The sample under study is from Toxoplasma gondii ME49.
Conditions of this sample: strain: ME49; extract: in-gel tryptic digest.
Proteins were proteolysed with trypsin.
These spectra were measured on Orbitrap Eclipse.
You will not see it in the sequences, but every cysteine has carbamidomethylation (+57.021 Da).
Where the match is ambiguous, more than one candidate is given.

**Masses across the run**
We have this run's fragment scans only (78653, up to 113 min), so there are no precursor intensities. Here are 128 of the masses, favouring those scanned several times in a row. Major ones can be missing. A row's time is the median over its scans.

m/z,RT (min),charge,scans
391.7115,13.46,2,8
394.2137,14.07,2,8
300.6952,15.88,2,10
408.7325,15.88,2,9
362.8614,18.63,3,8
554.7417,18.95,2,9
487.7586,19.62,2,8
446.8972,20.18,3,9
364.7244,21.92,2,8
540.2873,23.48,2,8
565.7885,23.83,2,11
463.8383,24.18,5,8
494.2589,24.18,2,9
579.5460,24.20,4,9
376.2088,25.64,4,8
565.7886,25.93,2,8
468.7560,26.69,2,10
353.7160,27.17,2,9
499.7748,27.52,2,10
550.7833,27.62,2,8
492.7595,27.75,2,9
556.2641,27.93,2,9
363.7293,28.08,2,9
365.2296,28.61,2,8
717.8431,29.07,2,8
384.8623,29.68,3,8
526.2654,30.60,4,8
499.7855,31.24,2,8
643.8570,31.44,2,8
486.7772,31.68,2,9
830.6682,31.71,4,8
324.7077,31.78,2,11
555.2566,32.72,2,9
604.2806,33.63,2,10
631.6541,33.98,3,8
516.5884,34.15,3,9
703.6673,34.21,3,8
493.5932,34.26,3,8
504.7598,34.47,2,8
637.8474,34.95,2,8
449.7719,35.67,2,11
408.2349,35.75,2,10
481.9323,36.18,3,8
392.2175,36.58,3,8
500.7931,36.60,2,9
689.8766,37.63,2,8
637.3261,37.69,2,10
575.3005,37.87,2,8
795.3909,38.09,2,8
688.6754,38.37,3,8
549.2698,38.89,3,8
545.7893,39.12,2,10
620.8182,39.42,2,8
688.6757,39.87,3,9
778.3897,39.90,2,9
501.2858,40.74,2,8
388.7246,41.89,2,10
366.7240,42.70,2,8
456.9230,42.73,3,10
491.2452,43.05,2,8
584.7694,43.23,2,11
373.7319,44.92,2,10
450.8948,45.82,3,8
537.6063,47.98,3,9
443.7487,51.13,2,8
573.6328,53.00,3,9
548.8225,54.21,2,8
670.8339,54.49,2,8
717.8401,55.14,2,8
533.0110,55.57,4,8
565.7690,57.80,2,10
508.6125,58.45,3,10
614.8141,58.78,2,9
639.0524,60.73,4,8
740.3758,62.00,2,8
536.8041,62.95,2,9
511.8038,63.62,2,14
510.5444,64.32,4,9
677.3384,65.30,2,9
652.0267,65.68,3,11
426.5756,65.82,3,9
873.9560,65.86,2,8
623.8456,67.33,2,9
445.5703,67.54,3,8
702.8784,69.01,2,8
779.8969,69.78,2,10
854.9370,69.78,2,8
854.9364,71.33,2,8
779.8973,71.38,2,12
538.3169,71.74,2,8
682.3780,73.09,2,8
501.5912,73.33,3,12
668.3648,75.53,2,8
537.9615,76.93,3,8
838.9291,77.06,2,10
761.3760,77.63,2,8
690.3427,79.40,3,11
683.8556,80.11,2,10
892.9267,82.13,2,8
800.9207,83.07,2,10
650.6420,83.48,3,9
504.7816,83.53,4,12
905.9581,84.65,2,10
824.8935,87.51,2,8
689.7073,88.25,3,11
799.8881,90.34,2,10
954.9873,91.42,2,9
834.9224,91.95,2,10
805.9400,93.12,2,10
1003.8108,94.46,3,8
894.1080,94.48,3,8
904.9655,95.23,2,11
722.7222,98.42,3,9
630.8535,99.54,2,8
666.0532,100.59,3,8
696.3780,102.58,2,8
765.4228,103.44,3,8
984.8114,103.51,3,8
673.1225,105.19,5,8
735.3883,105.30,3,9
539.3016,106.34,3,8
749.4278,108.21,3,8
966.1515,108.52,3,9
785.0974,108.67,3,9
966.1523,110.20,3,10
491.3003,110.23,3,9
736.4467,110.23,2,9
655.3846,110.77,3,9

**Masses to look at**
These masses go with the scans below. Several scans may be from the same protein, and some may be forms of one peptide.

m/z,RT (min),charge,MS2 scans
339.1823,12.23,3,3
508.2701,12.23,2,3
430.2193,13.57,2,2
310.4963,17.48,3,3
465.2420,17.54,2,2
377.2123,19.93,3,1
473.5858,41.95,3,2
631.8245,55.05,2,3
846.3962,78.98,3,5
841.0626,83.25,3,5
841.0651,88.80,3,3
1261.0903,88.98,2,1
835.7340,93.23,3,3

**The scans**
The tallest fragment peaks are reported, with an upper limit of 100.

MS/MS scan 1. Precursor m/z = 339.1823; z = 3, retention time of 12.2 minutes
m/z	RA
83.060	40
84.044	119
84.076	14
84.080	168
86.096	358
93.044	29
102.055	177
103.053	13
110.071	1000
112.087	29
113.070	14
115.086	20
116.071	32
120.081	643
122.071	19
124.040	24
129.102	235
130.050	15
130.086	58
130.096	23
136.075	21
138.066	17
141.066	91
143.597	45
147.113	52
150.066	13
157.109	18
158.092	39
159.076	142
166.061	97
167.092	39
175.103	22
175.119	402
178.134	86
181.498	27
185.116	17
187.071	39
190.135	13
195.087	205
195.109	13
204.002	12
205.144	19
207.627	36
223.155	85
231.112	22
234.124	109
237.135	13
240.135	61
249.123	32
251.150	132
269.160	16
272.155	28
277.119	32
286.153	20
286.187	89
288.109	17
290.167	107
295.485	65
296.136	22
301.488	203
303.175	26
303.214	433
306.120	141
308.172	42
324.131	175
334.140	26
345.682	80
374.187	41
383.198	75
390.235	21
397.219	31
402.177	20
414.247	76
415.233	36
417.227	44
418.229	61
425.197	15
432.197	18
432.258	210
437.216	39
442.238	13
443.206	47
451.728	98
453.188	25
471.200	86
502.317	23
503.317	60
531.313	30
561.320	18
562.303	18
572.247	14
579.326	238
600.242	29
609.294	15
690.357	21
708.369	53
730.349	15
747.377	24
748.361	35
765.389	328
Fragment ions:
* 175.119 = y1
* 303.214 = y2
* 432.258 = y3
* 579.326 = y4
* 290.167 = y4 2+
* 708.369 = y5
* 765.389 = y6
* 383.198 = y6 2+
* 451.728 = y7 2+
* 301.488 = y7 3+
* 251.150 = b2
* 308.172 = b3
* 437.216 = b4
* 157.109 = y1-H2O
* 158.092 = y1-NH3
* 286.187 = y2-NH3
* 143.597 = y2-NH3 2+
* 414.247 = y3-H2O
* 415.233 = y3-NH3
* 207.627 = y3-H2O 2+
* 561.320 = y4-H2O
* 562.303 = y4-NH3
* 690.357 = y5-H2O
* 345.682 = y5-H2O 2+
* 747.377 = y6-H2O
* 748.361 = y6-NH3
* 223.155 = a2
* 159.076 = internal-GE-CO
* 167.092 = internal-HG-CO
* 187.071 = internal-GE
* 195.087 = internal-HG
* 249.123 = internal-EF-CO
* 277.119 = internal-EF
* 306.120 = internal-HGE-H2O
* 324.131 = internal-HGE
* 334.140 = internal-GEF
* 471.200 = internal-HGEF
* 84.044 = imm. E-H2O
* 84.080 = imm. K-NH3
* 86.096 = imm. L/I
* 102.055 = imm. E
* 110.071 = imm. H
* 112.087 = imm. R-NH3
* 120.081 = imm. F
Plausible peptides:
* LHGEFEKR - high, 99%
Source protein: Alkyl hydroperoxide reductase/ Thiol specific antioxidant/ Mal allergen, putative (TGME49_217890, A0A125YNG8)

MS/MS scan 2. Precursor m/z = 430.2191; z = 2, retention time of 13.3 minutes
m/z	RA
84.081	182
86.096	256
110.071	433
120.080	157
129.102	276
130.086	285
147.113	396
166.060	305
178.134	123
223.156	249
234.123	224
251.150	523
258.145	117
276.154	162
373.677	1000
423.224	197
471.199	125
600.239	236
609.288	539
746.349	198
Relative to scan 1, this peptide measures about 156.10 Da lighter. Shared peaks include scan 1's b2. Shifted by that mass, divided by the ion's charge: that scan's y2 to 147.113 (y1 here), y3 to 276.154 (y2 here), y4 to 423.224 (y3 here), y6 to 609.288 (y5 here), y7 2+ to 373.677 (y6 2+ here).
Fragment ions:
* 147.113 = y1
* 276.154 = y2
* 423.224 = y3
* 609.288 = y5
* 746.349 = y6
* 373.677 = y6 2+
* 251.150 = b2
* 129.102 = y1-H2O
* 130.086 = y1-NH3
* 258.145 = y2-H2O
* 223.156 = a2
* 471.199 = internal-HGEF
* 84.081 = imm. K-NH3
* 86.096 = imm. L/I
* 110.071 = imm. H
* 120.080 = imm. F
Plausible peptides:
* LHGEFEK - high, 99%
Source protein: Alkyl hydroperoxide reductase/ Thiol specific antioxidant/ Mal allergen, putative (TGME49_217890, A0A125YNG8)

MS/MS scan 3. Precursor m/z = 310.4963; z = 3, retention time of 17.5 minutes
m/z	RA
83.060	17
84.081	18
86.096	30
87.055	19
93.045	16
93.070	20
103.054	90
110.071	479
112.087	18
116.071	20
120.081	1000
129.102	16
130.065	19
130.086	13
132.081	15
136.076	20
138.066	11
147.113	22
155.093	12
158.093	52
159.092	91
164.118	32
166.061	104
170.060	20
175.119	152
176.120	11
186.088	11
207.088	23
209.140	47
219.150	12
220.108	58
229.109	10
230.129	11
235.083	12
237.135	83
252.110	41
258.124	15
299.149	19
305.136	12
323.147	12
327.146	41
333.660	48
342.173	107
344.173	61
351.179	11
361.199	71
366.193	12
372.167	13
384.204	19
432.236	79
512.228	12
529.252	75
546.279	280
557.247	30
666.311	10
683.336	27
Fragment ions:
* 175.119 = y1
* 361.199 = y2
* 432.236 = y3
* 546.279 = y4
* 683.336 = y5
* 342.173 = y5 2+
* 384.204 = b3
* 158.093 = y1-NH3
* 344.173 = y2-NH3
* 529.252 = y4-NH3
* 666.311 = y5-NH3
* 333.660 = y5-NH3 2+
* 366.193 = b3-H2O
* 219.150 = a2
* 186.088 = internal-NA
* 209.140 = internal-VH-CO
* 230.129 = internal-AW-CO
* 237.135 = internal-VH
* 252.110 = internal-HN
* 258.124 = internal-AW
* 323.147 = internal-HNA
* 351.179 = internal-VHN
* 372.167 = internal-NAW
* 87.055 = imm. N
* 110.071 = imm. H
* 112.087 = imm. R-NH3
* 120.081 = imm. F
* 159.092 = imm. W
* 176.120 = y1 isotope
Plausible peptides:
* FVHNAWR - high, 99%
Source protein: Alkyl hydroperoxide reductase/ Thiol specific antioxidant/ Mal allergen, putative (TGME49_217890, A0A125YNG8)

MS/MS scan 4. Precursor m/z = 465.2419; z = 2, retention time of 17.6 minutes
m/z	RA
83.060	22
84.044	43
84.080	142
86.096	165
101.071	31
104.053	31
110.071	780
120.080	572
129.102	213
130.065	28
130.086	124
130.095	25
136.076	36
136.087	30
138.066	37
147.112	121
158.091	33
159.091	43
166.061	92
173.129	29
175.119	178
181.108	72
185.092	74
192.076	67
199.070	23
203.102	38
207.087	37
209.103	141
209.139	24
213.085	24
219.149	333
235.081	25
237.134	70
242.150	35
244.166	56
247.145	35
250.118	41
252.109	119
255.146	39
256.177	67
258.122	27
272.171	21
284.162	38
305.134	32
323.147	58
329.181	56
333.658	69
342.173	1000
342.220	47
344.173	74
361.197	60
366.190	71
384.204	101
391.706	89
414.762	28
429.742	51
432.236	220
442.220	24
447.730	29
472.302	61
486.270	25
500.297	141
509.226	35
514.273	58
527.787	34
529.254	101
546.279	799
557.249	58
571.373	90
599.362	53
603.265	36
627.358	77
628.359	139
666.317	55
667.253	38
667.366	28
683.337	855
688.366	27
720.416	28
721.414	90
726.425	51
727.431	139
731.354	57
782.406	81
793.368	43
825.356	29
Same neutral mass as scan 3, at another charge and at about the same time. Recurring here: that scan's b3, y1, y2, y3, y4, y5 and y5 2+.
Fragment ions:
* 175.119 = y1
* 361.197 = y2
* 432.236 = y3
* 546.279 = y4
* 683.337 = y5
* 342.173 = y5 2+
* 782.406 = y6
* 391.706 = y6 2+
* 247.145 = b2
* 384.204 = b3
* 158.091 = y1-NH3
* 344.173 = y2-NH3
* 529.254 = y4-NH3
* 666.317 = y5-NH3
* 333.658 = y5-NH3 2+
* 366.190 = b3-H2O
* 219.149 = a2
* 209.139 = internal-VH-CO
* 237.134 = internal-VH
* 252.109 = internal-HN
* 258.122 = internal-AW
* 323.147 = internal-HNA
* 509.226 = internal-HNAW
* 110.071 = imm. H
* 120.080 = imm. F
* 159.091 = imm. W
Plausible peptides:
* FVHNAWR - high, 99%
Source protein: Alkyl hydroperoxide reductase/ Thiol specific antioxidant/ Mal allergen, putative (TGME49_217890, A0A125YNG8)

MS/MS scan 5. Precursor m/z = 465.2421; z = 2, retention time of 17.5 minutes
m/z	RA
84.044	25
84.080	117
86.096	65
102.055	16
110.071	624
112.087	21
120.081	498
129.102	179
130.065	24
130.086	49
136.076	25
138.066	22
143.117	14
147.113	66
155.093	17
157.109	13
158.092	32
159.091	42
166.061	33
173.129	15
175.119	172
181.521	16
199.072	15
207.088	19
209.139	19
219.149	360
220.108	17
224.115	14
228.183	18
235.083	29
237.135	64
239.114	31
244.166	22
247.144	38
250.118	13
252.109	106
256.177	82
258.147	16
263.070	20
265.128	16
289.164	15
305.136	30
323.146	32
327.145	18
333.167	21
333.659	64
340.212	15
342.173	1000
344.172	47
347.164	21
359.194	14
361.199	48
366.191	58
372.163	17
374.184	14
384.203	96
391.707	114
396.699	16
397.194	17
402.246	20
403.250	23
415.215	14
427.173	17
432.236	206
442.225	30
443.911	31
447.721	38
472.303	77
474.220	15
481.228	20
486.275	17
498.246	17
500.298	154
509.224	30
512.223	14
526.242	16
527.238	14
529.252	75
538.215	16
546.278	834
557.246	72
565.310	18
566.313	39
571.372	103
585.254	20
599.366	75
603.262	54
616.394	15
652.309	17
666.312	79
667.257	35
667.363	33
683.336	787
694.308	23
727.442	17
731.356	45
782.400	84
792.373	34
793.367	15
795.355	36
The same precursor as scan 4 and at about the same time. The peaks in common include that scan's y1, y2, y3, y4, y5, y5 2+, y6 and y6 2+.
Fragment ions:
* 175.119 = y1
* 361.199 = y2
* 432.236 = y3
* 546.278 = y4
* 683.336 = y5
* 342.173 = y5 2+
* 782.400 = y6
* 391.707 = y6 2+
* 247.144 = b2
* 384.203 = b3
* 498.246 = b4
* 157.109 = y1-H2O
* 158.092 = y1-NH3
* 344.172 = y2-NH3
* 529.252 = y4-NH3
* 265.128 = y4-NH3 2+
* 666.312 = y5-NH3
* 333.659 = y5-NH3 2+
* 366.191 = b3-H2O
* 219.149 = a2
* 209.139 = internal-VH-CO
* 224.115 = internal-HN-CO
* 237.135 = internal-VH
* 252.109 = internal-HN
* 323.146 = internal-HNA
* 509.224 = internal-HNAW
* 110.071 = imm. H
* 112.087 = imm. R-NH3
* 120.081 = imm. F
* 159.091 = imm. W
Plausible peptides:
* FVHNAWR - high, 99%
Source protein: Alkyl hydroperoxide reductase/ Thiol specific antioxidant/ Mal allergen, putative (TGME49_217890, A0A125YNG8)

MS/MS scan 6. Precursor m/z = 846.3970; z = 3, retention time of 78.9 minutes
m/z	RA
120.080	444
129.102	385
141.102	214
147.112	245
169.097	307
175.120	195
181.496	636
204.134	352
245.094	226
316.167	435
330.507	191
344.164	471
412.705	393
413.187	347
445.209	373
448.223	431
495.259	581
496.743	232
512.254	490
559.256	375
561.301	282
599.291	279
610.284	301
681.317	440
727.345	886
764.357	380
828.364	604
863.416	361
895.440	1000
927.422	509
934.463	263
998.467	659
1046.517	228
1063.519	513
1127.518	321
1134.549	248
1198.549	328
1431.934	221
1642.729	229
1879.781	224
Fragment ions:
* 147.112 = y1
* 204.134 = y2
* 495.259 = y5
* 610.284 = y6
* 681.317 = y7
* 828.364 = y8
* 927.422 = y9
* 998.467 = y10
* 1127.518 = y11
* 1198.549 = y12
* 1642.729 = y16
* 169.097 = b2
* 413.187 = b4
* 512.254 = b5
* 599.291 = b6
* 727.345 = b7
* 895.440 = b9
* 1063.519 = b11
* 129.102 = y1-H2O
* 934.463 = y10-CH4SO
* 1134.549 = y12-CH4SO
* 764.357 = y15-H2O 2+
* 1046.517 = b11-NH3
* 141.102 = a2
* 245.094 = internal-PM[+15.9949]
* 316.167 = internal-PAF
* 344.164 = internal-PM[+15.9949]V
* 445.209 = internal-PAFE
* 559.256 = internal-PM[+15.9949]VSQ
* 120.080 = imm. F
Plausible peptides:
* PAPM[+15.9949]VSQPAPAFEAEAVM[+15.9949]ADGSFGK - high, 99%
Source protein: Alkyl hydroperoxide reductase/ Thiol specific antioxidant/ Mal allergen, putative (TGME49_217890, A0A125YNG8)

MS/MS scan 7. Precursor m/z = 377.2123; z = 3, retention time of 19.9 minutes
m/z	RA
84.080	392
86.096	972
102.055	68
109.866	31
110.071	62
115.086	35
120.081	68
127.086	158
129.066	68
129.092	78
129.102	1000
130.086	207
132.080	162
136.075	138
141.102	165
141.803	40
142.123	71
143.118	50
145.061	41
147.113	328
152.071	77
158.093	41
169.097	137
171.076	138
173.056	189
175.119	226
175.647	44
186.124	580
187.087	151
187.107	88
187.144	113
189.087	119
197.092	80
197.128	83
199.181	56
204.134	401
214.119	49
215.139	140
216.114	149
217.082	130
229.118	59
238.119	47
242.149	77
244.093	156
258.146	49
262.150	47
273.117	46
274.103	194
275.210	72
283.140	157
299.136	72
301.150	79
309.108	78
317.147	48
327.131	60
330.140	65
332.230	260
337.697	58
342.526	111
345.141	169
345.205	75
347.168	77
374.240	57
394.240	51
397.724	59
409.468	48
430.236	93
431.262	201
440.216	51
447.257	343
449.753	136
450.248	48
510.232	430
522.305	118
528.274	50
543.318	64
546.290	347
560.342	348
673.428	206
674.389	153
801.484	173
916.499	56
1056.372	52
Fragment ions:
* 147.113 = y1
* 204.134 = y2
* 374.240 = y4
* 431.262 = y5
* 546.290 = y6
* 674.389 = y7
* 337.697 = y7 2+
* 394.240 = y8 2+
* 916.499 = y9
* 214.119 = b2
* 129.102 = y1-H2O
* 130.086 = y1-NH3
* 187.107 = y2-NH3
* 528.274 = y6-H2O
* 449.753 = y9-H2O 2+
* 450.248 = y9-NH3 2+
* 197.092 = b2-NH3
* 186.124 = a2
* 301.150 = internal-KDG
* 84.080 = imm. K-NH3
* 86.096 = imm. L/I
* 102.055 = imm. E
Plausible peptides:
* NVELKDGGIGK - high, 99%
Source protein: Alkyl hydroperoxide reductase/ Thiol specific antioxidant/ Mal allergen, putative (TGME49_217890, A0A125YNG8)

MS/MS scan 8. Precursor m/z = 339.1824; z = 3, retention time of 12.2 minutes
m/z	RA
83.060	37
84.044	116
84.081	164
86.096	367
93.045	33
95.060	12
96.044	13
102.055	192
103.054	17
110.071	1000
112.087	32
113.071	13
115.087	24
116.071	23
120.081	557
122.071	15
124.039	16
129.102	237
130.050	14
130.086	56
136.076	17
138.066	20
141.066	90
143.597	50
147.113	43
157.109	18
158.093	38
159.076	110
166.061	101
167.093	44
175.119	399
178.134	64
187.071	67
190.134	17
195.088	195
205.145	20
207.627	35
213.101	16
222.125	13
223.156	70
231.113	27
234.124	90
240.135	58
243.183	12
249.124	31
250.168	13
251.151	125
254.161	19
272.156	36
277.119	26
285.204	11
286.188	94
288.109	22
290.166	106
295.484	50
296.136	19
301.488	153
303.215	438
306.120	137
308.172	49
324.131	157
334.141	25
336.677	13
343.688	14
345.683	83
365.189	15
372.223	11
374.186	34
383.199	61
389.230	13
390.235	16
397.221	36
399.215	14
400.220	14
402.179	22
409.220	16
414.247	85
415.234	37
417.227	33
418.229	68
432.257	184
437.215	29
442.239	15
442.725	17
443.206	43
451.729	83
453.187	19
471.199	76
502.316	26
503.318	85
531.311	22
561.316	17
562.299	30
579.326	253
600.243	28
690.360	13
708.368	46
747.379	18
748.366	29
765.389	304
The same precursor as scan 1 and at about the same time. The peaks in common include that scan's y3, y4, y4 2+, y5, y6, y6 2+, y7 2+ and y7 3+.
Fragment ions:
* 175.119 = y1
* 303.215 = y2
* 432.257 = y3
* 579.326 = y4
* 290.166 = y4 2+
* 708.368 = y5
* 765.389 = y6
* 383.199 = y6 2+
* 451.729 = y7 2+
* 301.488 = y7 3+
* 251.151 = b2
* 308.172 = b3
* 437.215 = b4
* 157.109 = y1-H2O
* 158.093 = y1-NH3
* 285.204 = y2-H2O
* 286.188 = y2-NH3
* 143.597 = y2-NH3 2+
* 414.247 = y3-H2O
* 415.234 = y3-NH3
* 207.627 = y3-H2O 2+
* 561.316 = y4-H2O
* 562.299 = y4-NH3
* 690.360 = y5-H2O
* 345.683 = y5-H2O 2+
* 747.379 = y6-H2O
* 748.366 = y6-NH3
* 442.725 = y7-H2O 2+
* 223.156 = a2
* 409.220 = a4
* 159.076 = internal-GE-CO
* 167.093 = internal-HG-CO
* 187.071 = internal-GE
* 195.088 = internal-HG
* 249.124 = internal-EF-CO
* 277.119 = internal-EF
* 306.120 = internal-HGE-H2O
* 324.131 = internal-HGE
* 334.141 = internal-GEF
* 471.199 = internal-HGEF
* 84.044 = imm. E-H2O
* 84.081 = imm. K-NH3
* 86.096 = imm. L/I
* 102.055 = imm. E
* 110.071 = imm. H
* 112.087 = imm. R-NH3
* 120.081 = imm. F
Plausible peptides:
* LHGEFEKR - high, 99%
Source protein: Alkyl hydroperoxide reductase/ Thiol specific antioxidant/ Mal allergen, putative (TGME49_217890, A0A125YNG8)

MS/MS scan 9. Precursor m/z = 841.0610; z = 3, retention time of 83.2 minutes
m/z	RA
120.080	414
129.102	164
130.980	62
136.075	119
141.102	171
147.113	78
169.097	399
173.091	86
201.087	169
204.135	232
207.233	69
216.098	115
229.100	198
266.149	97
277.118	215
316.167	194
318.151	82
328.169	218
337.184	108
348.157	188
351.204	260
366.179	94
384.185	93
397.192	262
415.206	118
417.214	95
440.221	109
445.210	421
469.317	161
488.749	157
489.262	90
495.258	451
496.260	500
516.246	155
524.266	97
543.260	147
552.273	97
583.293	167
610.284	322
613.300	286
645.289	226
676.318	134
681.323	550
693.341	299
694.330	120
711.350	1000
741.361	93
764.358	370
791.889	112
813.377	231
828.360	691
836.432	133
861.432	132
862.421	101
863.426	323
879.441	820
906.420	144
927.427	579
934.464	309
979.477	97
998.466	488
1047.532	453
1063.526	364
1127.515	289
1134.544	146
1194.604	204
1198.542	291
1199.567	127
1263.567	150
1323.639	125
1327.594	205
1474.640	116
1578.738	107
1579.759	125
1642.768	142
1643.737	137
Against scan 6, this peptide measures about 16.01 Da lighter. The peaks in common include scan 6's y5, y6, y7, y8, y9, y10, y11 and y12. Moved by the same mass: scan 6's b6 to 583.293, b7 to 711.350, b9 to 879.441, b11 to 1047.532.
Fragment ions:
* 147.113 = y1
* 204.135 = y2
* 351.204 = y3
* 495.258 = y5
* 610.284 = y6
* 681.323 = y7
* 828.360 = y8
* 927.427 = y9
* 998.466 = y10
* 1127.515 = y11
* 1198.542 = y12
* 1327.594 = y13
* 1474.640 = y14
* 169.097 = b2
* 266.149 = b3
* 397.192 = b4
* 496.260 = b5
* 583.293 = b6
* 711.350 = b7
* 879.441 = b9
* 1047.532 = b11
* 1194.604 = b12
* 1323.639 = b13
* 129.102 = y1-H2O
* 764.358 = y8-CH4SO
* 863.426 = y9-CH4SO
* 934.464 = y10-CH4SO
* 1134.544 = y12-CH4SO
* 1578.738 = y16-CH4SO
* 693.341 = b7-H2O
* 694.330 = b7-NH3
* 861.432 = b9-H2O
* 862.421 = b9-NH3
* 141.102 = a2
* 173.091 = internal-EA-CO
* 201.087 = internal-EA
* 216.098 = internal-SQ
* 229.100 = internal-PM
* 277.118 = internal-FE
* 316.167 = internal-PAF
* 318.151 = internal-MVS
* 328.169 = internal-PMV
* 348.157 = internal-AFE
* 384.185 = internal-SQPA
* 445.210 = internal-PAFE
* 516.246 = internal-PAFEA
* 543.260 = internal-PMVSQ
* 613.300 = internal-PAPAFE
* 645.289 = internal-PAFEAE
* 120.080 = imm. F
Plausible peptides:
* PAPMVSQPAPAFEAEAVM[+15.9949]ADGSFGK - high, 99%
Source protein: Alkyl hydroperoxide reductase/ Thiol specific antioxidant/ Mal allergen, putative (TGME49_217890, A0A125YNG8)

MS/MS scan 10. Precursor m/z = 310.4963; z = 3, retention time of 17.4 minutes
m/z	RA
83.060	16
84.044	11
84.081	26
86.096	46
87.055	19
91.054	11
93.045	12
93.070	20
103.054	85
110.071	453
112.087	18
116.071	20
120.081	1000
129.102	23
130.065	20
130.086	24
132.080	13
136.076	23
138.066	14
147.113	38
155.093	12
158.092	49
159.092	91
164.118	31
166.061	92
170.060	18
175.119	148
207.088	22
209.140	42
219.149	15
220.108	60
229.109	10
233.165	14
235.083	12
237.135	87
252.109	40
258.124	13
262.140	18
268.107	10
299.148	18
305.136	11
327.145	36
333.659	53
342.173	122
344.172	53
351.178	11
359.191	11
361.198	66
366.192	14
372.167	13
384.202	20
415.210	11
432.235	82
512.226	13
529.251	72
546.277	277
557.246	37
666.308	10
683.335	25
The same precursor as scan 3 and at about the same time. Recurring here: scan 3's b3, y1, y2, y3, y4, y5 and y5 2+.
Fragment ions:
* 175.119 = y1
* 361.198 = y2
* 432.235 = y3
* 546.277 = y4
* 683.335 = y5
* 342.173 = y5 2+
* 384.202 = b3
* 158.092 = y1-NH3
* 344.172 = y2-NH3
* 415.210 = y3-NH3
* 529.251 = y4-NH3
* 666.308 = y5-NH3
* 333.659 = y5-NH3 2+
* 366.192 = b3-H2O
* 219.149 = a2
* 209.140 = internal-VH-CO
* 237.135 = internal-VH
* 252.109 = internal-HN
* 258.124 = internal-AW
* 351.178 = internal-VHN
* 372.167 = internal-NAW
* 87.055 = imm. N
* 110.071 = imm. H
* 112.087 = imm. R-NH3
* 120.081 = imm. F
* 159.092 = imm. W
Plausible peptides:
* FVHNAWR - high, 99%
Source protein: Alkyl hydroperoxide reductase/ Thiol specific antioxidant/ Mal allergen, putative (TGME49_217890, A0A125YNG8)

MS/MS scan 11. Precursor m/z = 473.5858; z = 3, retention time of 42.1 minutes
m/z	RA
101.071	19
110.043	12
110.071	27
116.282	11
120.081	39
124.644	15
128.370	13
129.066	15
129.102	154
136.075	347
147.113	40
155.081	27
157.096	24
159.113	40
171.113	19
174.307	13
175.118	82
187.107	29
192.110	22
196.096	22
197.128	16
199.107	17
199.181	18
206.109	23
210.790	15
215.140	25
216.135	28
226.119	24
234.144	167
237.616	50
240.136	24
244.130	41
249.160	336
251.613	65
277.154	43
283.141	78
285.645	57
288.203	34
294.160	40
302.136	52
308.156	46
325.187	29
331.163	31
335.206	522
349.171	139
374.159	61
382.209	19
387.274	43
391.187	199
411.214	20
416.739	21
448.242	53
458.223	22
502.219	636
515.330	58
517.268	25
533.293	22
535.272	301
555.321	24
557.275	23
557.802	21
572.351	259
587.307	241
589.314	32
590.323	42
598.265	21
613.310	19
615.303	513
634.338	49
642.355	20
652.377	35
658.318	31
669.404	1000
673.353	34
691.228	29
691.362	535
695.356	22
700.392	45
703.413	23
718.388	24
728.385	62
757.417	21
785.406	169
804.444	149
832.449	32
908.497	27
Fragment ions:
* 147.113 = y1
* 234.144 = y2
* 349.171 = y3
* 448.242 = y4
* 535.272 = y5
* 634.338 = y6
* 691.362 = y7
* 804.444 = y8
* 374.159 = b3
* 502.219 = b4
* 251.613 = b4 2+
* 615.303 = b5
* 308.156 = b5 2+
* 728.385 = b6
* 785.406 = b7
* 129.102 = y1-H2O
* 216.135 = y2-H2O
* 331.163 = y3-H2O
* 673.353 = y7-H2O
* 587.307 = a5
* 700.392 = a6
* 757.417 = a7
* 226.119 = internal-GVS-H2O
* 244.130 = internal-GVS
* 302.136 = internal-SVD
* 101.071 = imm. Q
Plausible peptides:
* RGCQLLGVSVDSK - high, 99%
Source protein: Alkyl hydroperoxide reductase/ Thiol specific antioxidant/ Mal allergen, putative (TGME49_217890, A0A125YNG8)

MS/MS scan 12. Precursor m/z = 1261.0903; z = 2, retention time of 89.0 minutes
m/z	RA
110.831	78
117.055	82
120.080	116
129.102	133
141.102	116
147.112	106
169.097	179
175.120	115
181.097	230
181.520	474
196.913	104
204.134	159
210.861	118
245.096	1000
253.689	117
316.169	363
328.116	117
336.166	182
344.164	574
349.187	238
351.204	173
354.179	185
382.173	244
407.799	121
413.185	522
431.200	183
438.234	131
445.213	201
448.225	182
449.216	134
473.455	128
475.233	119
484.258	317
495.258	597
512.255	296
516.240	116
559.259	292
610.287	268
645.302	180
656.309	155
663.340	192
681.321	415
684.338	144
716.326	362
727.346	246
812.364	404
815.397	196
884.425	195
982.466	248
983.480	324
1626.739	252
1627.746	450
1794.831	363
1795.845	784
The same neutral mass as scan 9, at another charge, but 6 min later. A modification may sit on another residue here, which would move the fragments between the two sites. The peaks in common include that scan's b2, y1, y2, y3, y5, y6 and y7.
Fragment ions:
* 147.112 = y1
* 204.134 = y2
* 351.204 = y3
* 438.234 = y4
* 495.258 = y5
* 610.287 = y6
* 681.321 = y7
* 812.364 = y8
* 982.466 = y10
* 656.309 = y13 2+
* 1626.739 = y16
* 1794.831 = y18
* 169.097 = b2
* 413.185 = b4
* 512.255 = b5
* 727.346 = b7
* 129.102 = y1-H2O
* 349.187 = b4-CH4SO
* 141.102 = a2
* 484.258 = a5
* 316.169 = internal-PAF
* 344.164 = internal-PM[+15.9949]V
* 120.080 = imm. F
* 1627.746 = y16 isotope
Plausible peptides:
* PAPM[+15.9949]VSQPAPAFEAEAVMADGSFGK - high, 99%
Source protein: Alkyl hydroperoxide reductase/ Thiol specific antioxidant/ Mal allergen, putative (TGME49_217890, A0A125YNG8)

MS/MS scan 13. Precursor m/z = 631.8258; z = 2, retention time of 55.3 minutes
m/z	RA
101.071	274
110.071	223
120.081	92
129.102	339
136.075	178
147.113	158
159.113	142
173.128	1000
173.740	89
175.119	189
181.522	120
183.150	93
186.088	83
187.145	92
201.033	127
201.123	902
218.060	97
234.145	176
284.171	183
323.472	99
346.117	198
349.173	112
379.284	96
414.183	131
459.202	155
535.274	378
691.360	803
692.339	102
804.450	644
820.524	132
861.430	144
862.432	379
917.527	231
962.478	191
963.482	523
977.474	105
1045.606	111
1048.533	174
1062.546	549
Against scan 11, the neutral mass is about 156.10 Da lighter. Recurring here: that scan's y1, y2, y3, y5, y7 and y8. Shifted by that mass: that scan's b3 to 218.060 (b2 here), b4 to 346.117 (b3 here), b5 to 459.202 (b4 here).
Fragment ions:
* 147.113 = y1
* 234.145 = y2
* 349.173 = y3
* 535.274 = y5
* 691.360 = y7
* 804.450 = y8
* 917.527 = y9
* 1045.606 = y10
* 218.060 = b2
* 346.117 = b3
* 459.202 = b4
* 129.102 = y1-H2O
* 101.071 = imm. Q
Plausible peptides:
* GCQLLGVSVDSK - high, 99%
Source protein: Alkyl hydroperoxide reductase/ Thiol specific antioxidant/ Mal allergen, putative (TGME49_217890, A0A125YNG8)

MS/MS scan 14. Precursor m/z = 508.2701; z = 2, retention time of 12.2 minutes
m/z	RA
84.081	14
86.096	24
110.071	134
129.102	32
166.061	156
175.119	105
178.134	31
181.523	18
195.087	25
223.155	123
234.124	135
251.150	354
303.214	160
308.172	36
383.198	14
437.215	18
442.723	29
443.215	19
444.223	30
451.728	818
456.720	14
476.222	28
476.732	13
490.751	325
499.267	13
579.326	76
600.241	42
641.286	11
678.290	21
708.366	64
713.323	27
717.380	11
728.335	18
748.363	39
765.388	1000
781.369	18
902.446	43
Same neutral mass as scan 8, at another charge and at about the same time. The peaks in common include that scan's b4, y1, y2, y4, y5, y6, y6 2+ and y7 2+.
Fragment ions:
* 175.119 = y1
* 303.214 = y2
* 579.326 = y4
* 708.366 = y5
* 765.388 = y6
* 383.198 = y6 2+
* 902.446 = y7
* 451.728 = y7 2+
* 251.150 = b2
* 308.172 = b3
* 437.215 = b4
* 713.323 = b6
* 748.363 = y6-NH3
* 442.723 = y7-H2O 2+
* 443.215 = y7-NH3 2+
* 223.155 = a2
* 499.267 = precursor-H2O 2+
* 195.087 = internal-HG
* 84.081 = imm. K-NH3
* 86.096 = imm. L/I
* 110.071 = imm. H
Plausible peptides:
* LHGEFEKR - high, 99%
Source protein: Alkyl hydroperoxide reductase/ Thiol specific antioxidant/ Mal allergen, putative (TGME49_217890, A0A125YNG8)

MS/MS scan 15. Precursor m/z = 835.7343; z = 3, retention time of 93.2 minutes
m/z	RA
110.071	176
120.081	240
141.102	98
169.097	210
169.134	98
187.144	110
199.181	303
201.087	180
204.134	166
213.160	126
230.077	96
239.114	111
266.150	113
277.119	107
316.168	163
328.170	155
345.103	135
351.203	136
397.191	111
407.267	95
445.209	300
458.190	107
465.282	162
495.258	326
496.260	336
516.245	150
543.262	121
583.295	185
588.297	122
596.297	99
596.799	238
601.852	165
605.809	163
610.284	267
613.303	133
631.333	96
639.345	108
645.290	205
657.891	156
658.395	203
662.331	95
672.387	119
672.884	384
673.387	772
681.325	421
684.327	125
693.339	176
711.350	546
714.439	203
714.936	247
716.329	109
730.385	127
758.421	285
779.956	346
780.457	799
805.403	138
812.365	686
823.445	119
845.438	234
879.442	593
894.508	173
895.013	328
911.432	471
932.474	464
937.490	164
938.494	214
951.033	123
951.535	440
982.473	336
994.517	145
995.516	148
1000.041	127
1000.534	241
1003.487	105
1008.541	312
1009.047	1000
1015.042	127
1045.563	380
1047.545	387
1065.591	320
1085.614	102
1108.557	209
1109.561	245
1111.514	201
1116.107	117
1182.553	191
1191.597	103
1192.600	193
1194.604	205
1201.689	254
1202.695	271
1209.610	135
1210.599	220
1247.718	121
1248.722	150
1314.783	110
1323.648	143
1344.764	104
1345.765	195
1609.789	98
Relative to scan 9, the neutral mass is about 15.98 Da lighter. Recurring here: that scan's b11, b12, b13, y2, y3, y5, y6 and y7. Moved by the same mass: that scan's y8 to 812.365, y9 to 911.432, y10 to 982.473, y11 to 1111.514, y12 to 1182.553.
Fragment ions:
* 204.134 = y2
* 351.203 = y3
* 495.258 = y5
* 610.284 = y6
* 681.325 = y7
* 812.365 = y8
* 911.432 = y9
* 982.473 = y10
* 1111.514 = y11
* 1182.553 = y12
* 169.097 = b2
* 266.150 = b3
* 397.191 = b4
* 496.260 = b5
* 583.295 = b6
* 711.350 = b7
* 879.442 = b9
* 1047.545 = b11
* 1194.604 = b12
* 1323.648 = b13
* 693.339 = b7-H2O
* 141.102 = a2
* 316.168 = internal-PAF
* 328.170 = internal-PMV
* 445.209 = internal-PAFE
* 516.245 = internal-PAFEA
* 543.262 = internal-PMVSQ
* 613.303 = internal-PAPAFE
* 645.290 = internal-PAFEAE
* 120.081 = imm. F
Plausible peptides:
* PAPMVSQPAPAFEAEAVMADGSFGK - high, 99%
Source protein: Alkyl hydroperoxide reductase/ Thiol specific antioxidant/ Mal allergen, putative (TGME49_217890, A0A125YNG8)

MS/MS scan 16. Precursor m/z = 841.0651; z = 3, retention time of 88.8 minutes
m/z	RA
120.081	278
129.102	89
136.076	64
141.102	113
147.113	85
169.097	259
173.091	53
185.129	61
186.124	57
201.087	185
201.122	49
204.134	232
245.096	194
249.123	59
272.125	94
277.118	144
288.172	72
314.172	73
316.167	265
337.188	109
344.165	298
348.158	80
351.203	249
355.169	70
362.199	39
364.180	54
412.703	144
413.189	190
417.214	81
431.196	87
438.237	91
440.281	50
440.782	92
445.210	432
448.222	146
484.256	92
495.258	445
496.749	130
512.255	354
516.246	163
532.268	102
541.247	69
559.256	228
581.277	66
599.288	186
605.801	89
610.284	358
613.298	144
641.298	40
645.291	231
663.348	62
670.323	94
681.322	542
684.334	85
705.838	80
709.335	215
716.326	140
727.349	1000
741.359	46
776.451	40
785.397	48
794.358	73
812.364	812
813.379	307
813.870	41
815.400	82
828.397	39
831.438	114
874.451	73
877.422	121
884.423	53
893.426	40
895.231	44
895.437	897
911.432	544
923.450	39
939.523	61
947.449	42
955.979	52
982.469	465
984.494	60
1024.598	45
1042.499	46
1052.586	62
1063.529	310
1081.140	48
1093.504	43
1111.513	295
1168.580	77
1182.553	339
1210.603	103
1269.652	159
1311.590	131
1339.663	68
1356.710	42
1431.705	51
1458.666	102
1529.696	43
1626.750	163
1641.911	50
Same neutral mass as scan 12, in a different charge state and at about the same time. The peaks in common include that scan's y3, y4, y5, y6, y7, y8, y10 and y16.
Fragment ions:
* 147.113 = y1
* 204.134 = y2
* 351.203 = y3
* 438.237 = y4
* 495.258 = y5
* 610.284 = y6
* 681.322 = y7
* 812.364 = y8
* 911.432 = y9
* 982.469 = y10
* 1111.513 = y11
* 1182.553 = y12
* 1311.590 = y13
* 1458.666 = y14
* 1529.696 = y15
* 1626.750 = y16
* 813.870 = y16 2+
* 169.097 = b2
* 413.189 = b4
* 512.255 = b5
* 599.288 = b6
* 727.349 = b7
* 895.437 = b9
* 1063.529 = b11
* 1210.603 = b12
* 129.102 = y1-H2O
* 186.124 = y2-H2O
* 794.358 = y8-H2O
* 893.426 = y9-H2O
* 1093.504 = y11-H2O
* 581.277 = b6-H2O
* 663.348 = b7-CH4SO
* 709.335 = b7-H2O
* 831.438 = b9-CH4SO
* 877.422 = b9-H2O
* 141.102 = a2
* 173.091 = internal-EA-CO
* 201.087 = internal-EA
* 245.096 = internal-PM[+15.9949]
* 249.123 = internal-FE-CO
* 272.125 = internal-AEA
* 277.118 = internal-FE
* 316.167 = internal-PAF
* 337.188 = internal-PAPA
* 344.165 = internal-PM[+15.9949]V
* 348.158 = internal-AFE
* 431.196 = internal-PM[+15.9949]VS
* 445.210 = internal-PAFE
* 484.256 = internal-PAPAF
* 516.246 = internal-PAFEA
* 559.256 = internal-PM[+15.9949]VSQ
* 613.298 = internal-PAPAFE
* 645.291 = internal-PAFEAE
* 120.081 = imm. F
Plausible peptides:
* PAPM[+15.9949]VSQPAPAFEAEAVMADGSFGK - high, 99%
Source protein: Alkyl hydroperoxide reductase/ Thiol specific antioxidant/ Mal allergen, putative (TGME49_217890, A0A125YNG8)
Probably mixed in: IAEVGCLYTSLLASGK [z=2] - b2 185.129, b3 314.172, y8 776.451, y9 939.523, y12 1269.652

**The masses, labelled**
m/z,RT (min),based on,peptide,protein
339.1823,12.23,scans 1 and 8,LHGEFEKR,"Alkyl hydroperoxide reductase/ Thiol specific antioxidant/ Mal allergen, putative (A0A125YNG8)"
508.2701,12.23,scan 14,LHGEFEKR,"Alkyl hydroperoxide reductase/ Thiol specific antioxidant/ Mal allergen, putative (A0A125YNG8)"
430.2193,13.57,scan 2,LHGEFEK,"Alkyl hydroperoxide reductase/ Thiol specific antioxidant/ Mal allergen, putative (A0A125YNG8)"
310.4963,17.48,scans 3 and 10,FVHNAWR,"Alkyl hydroperoxide reductase/ Thiol specific antioxidant/ Mal allergen, putative (A0A125YNG8)"
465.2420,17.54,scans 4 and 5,FVHNAWR,"Alkyl hydroperoxide reductase/ Thiol specific antioxidant/ Mal allergen, putative (A0A125YNG8)"
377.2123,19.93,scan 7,NVELKDGGIGK,"Alkyl hydroperoxide reductase/ Thiol specific antioxidant/ Mal allergen, putative (A0A125YNG8)"
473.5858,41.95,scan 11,RGCQLLGVSVDSK,"Alkyl hydroperoxide reductase/ Thiol specific antioxidant/ Mal allergen, putative (A0A125YNG8)"
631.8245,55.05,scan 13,GCQLLGVSVDSK,"Alkyl hydroperoxide reductase/ Thiol specific antioxidant/ Mal allergen, putative (A0A125YNG8)"
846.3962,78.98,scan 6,PAPM[+15.9949]VSQPAPAFEAEAVM[+15.9949]ADGSFGK,"Alkyl hydroperoxide reductase/ Thiol specific antioxidant/ Mal allergen, putative (A0A125YNG8)"
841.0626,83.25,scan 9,PAPMVSQPAPAFEAEAVM[+15.9949]ADGSFGK,"Alkyl hydroperoxide reductase/ Thiol specific antioxidant/ Mal allergen, putative (A0A125YNG8)"
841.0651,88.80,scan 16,PAPM[+15.9949]VSQPAPAFEAEAVMADGSFGK,"Alkyl hydroperoxide reductase/ Thiol specific antioxidant/ Mal allergen, putative (A0A125YNG8)"
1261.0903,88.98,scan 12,PAPM[+15.9949]VSQPAPAFEAEAVMADGSFGK,"Alkyl hydroperoxide reductase/ Thiol specific antioxidant/ Mal allergen, putative (A0A125YNG8)"
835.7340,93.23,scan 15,PAPMVSQPAPAFEAEAVMADGSFGK,"Alkyl hydroperoxide reductase/ Thiol specific antioxidant/ Mal allergen, putative (A0A125YNG8)"

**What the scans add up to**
- Scans 1, 2, 3, 4, 5, 6, 7, 8, 9, 10, 11, 12, 13, 14, 15 and 16: 7 peptides of Alkyl hydroperoxide reductase/ Thiol specific antioxidant/ Mal allergen, putative (TGME49_217890, A0A125YNG8). These scans cover residues 2-26 and 61-98 of its 196 residues.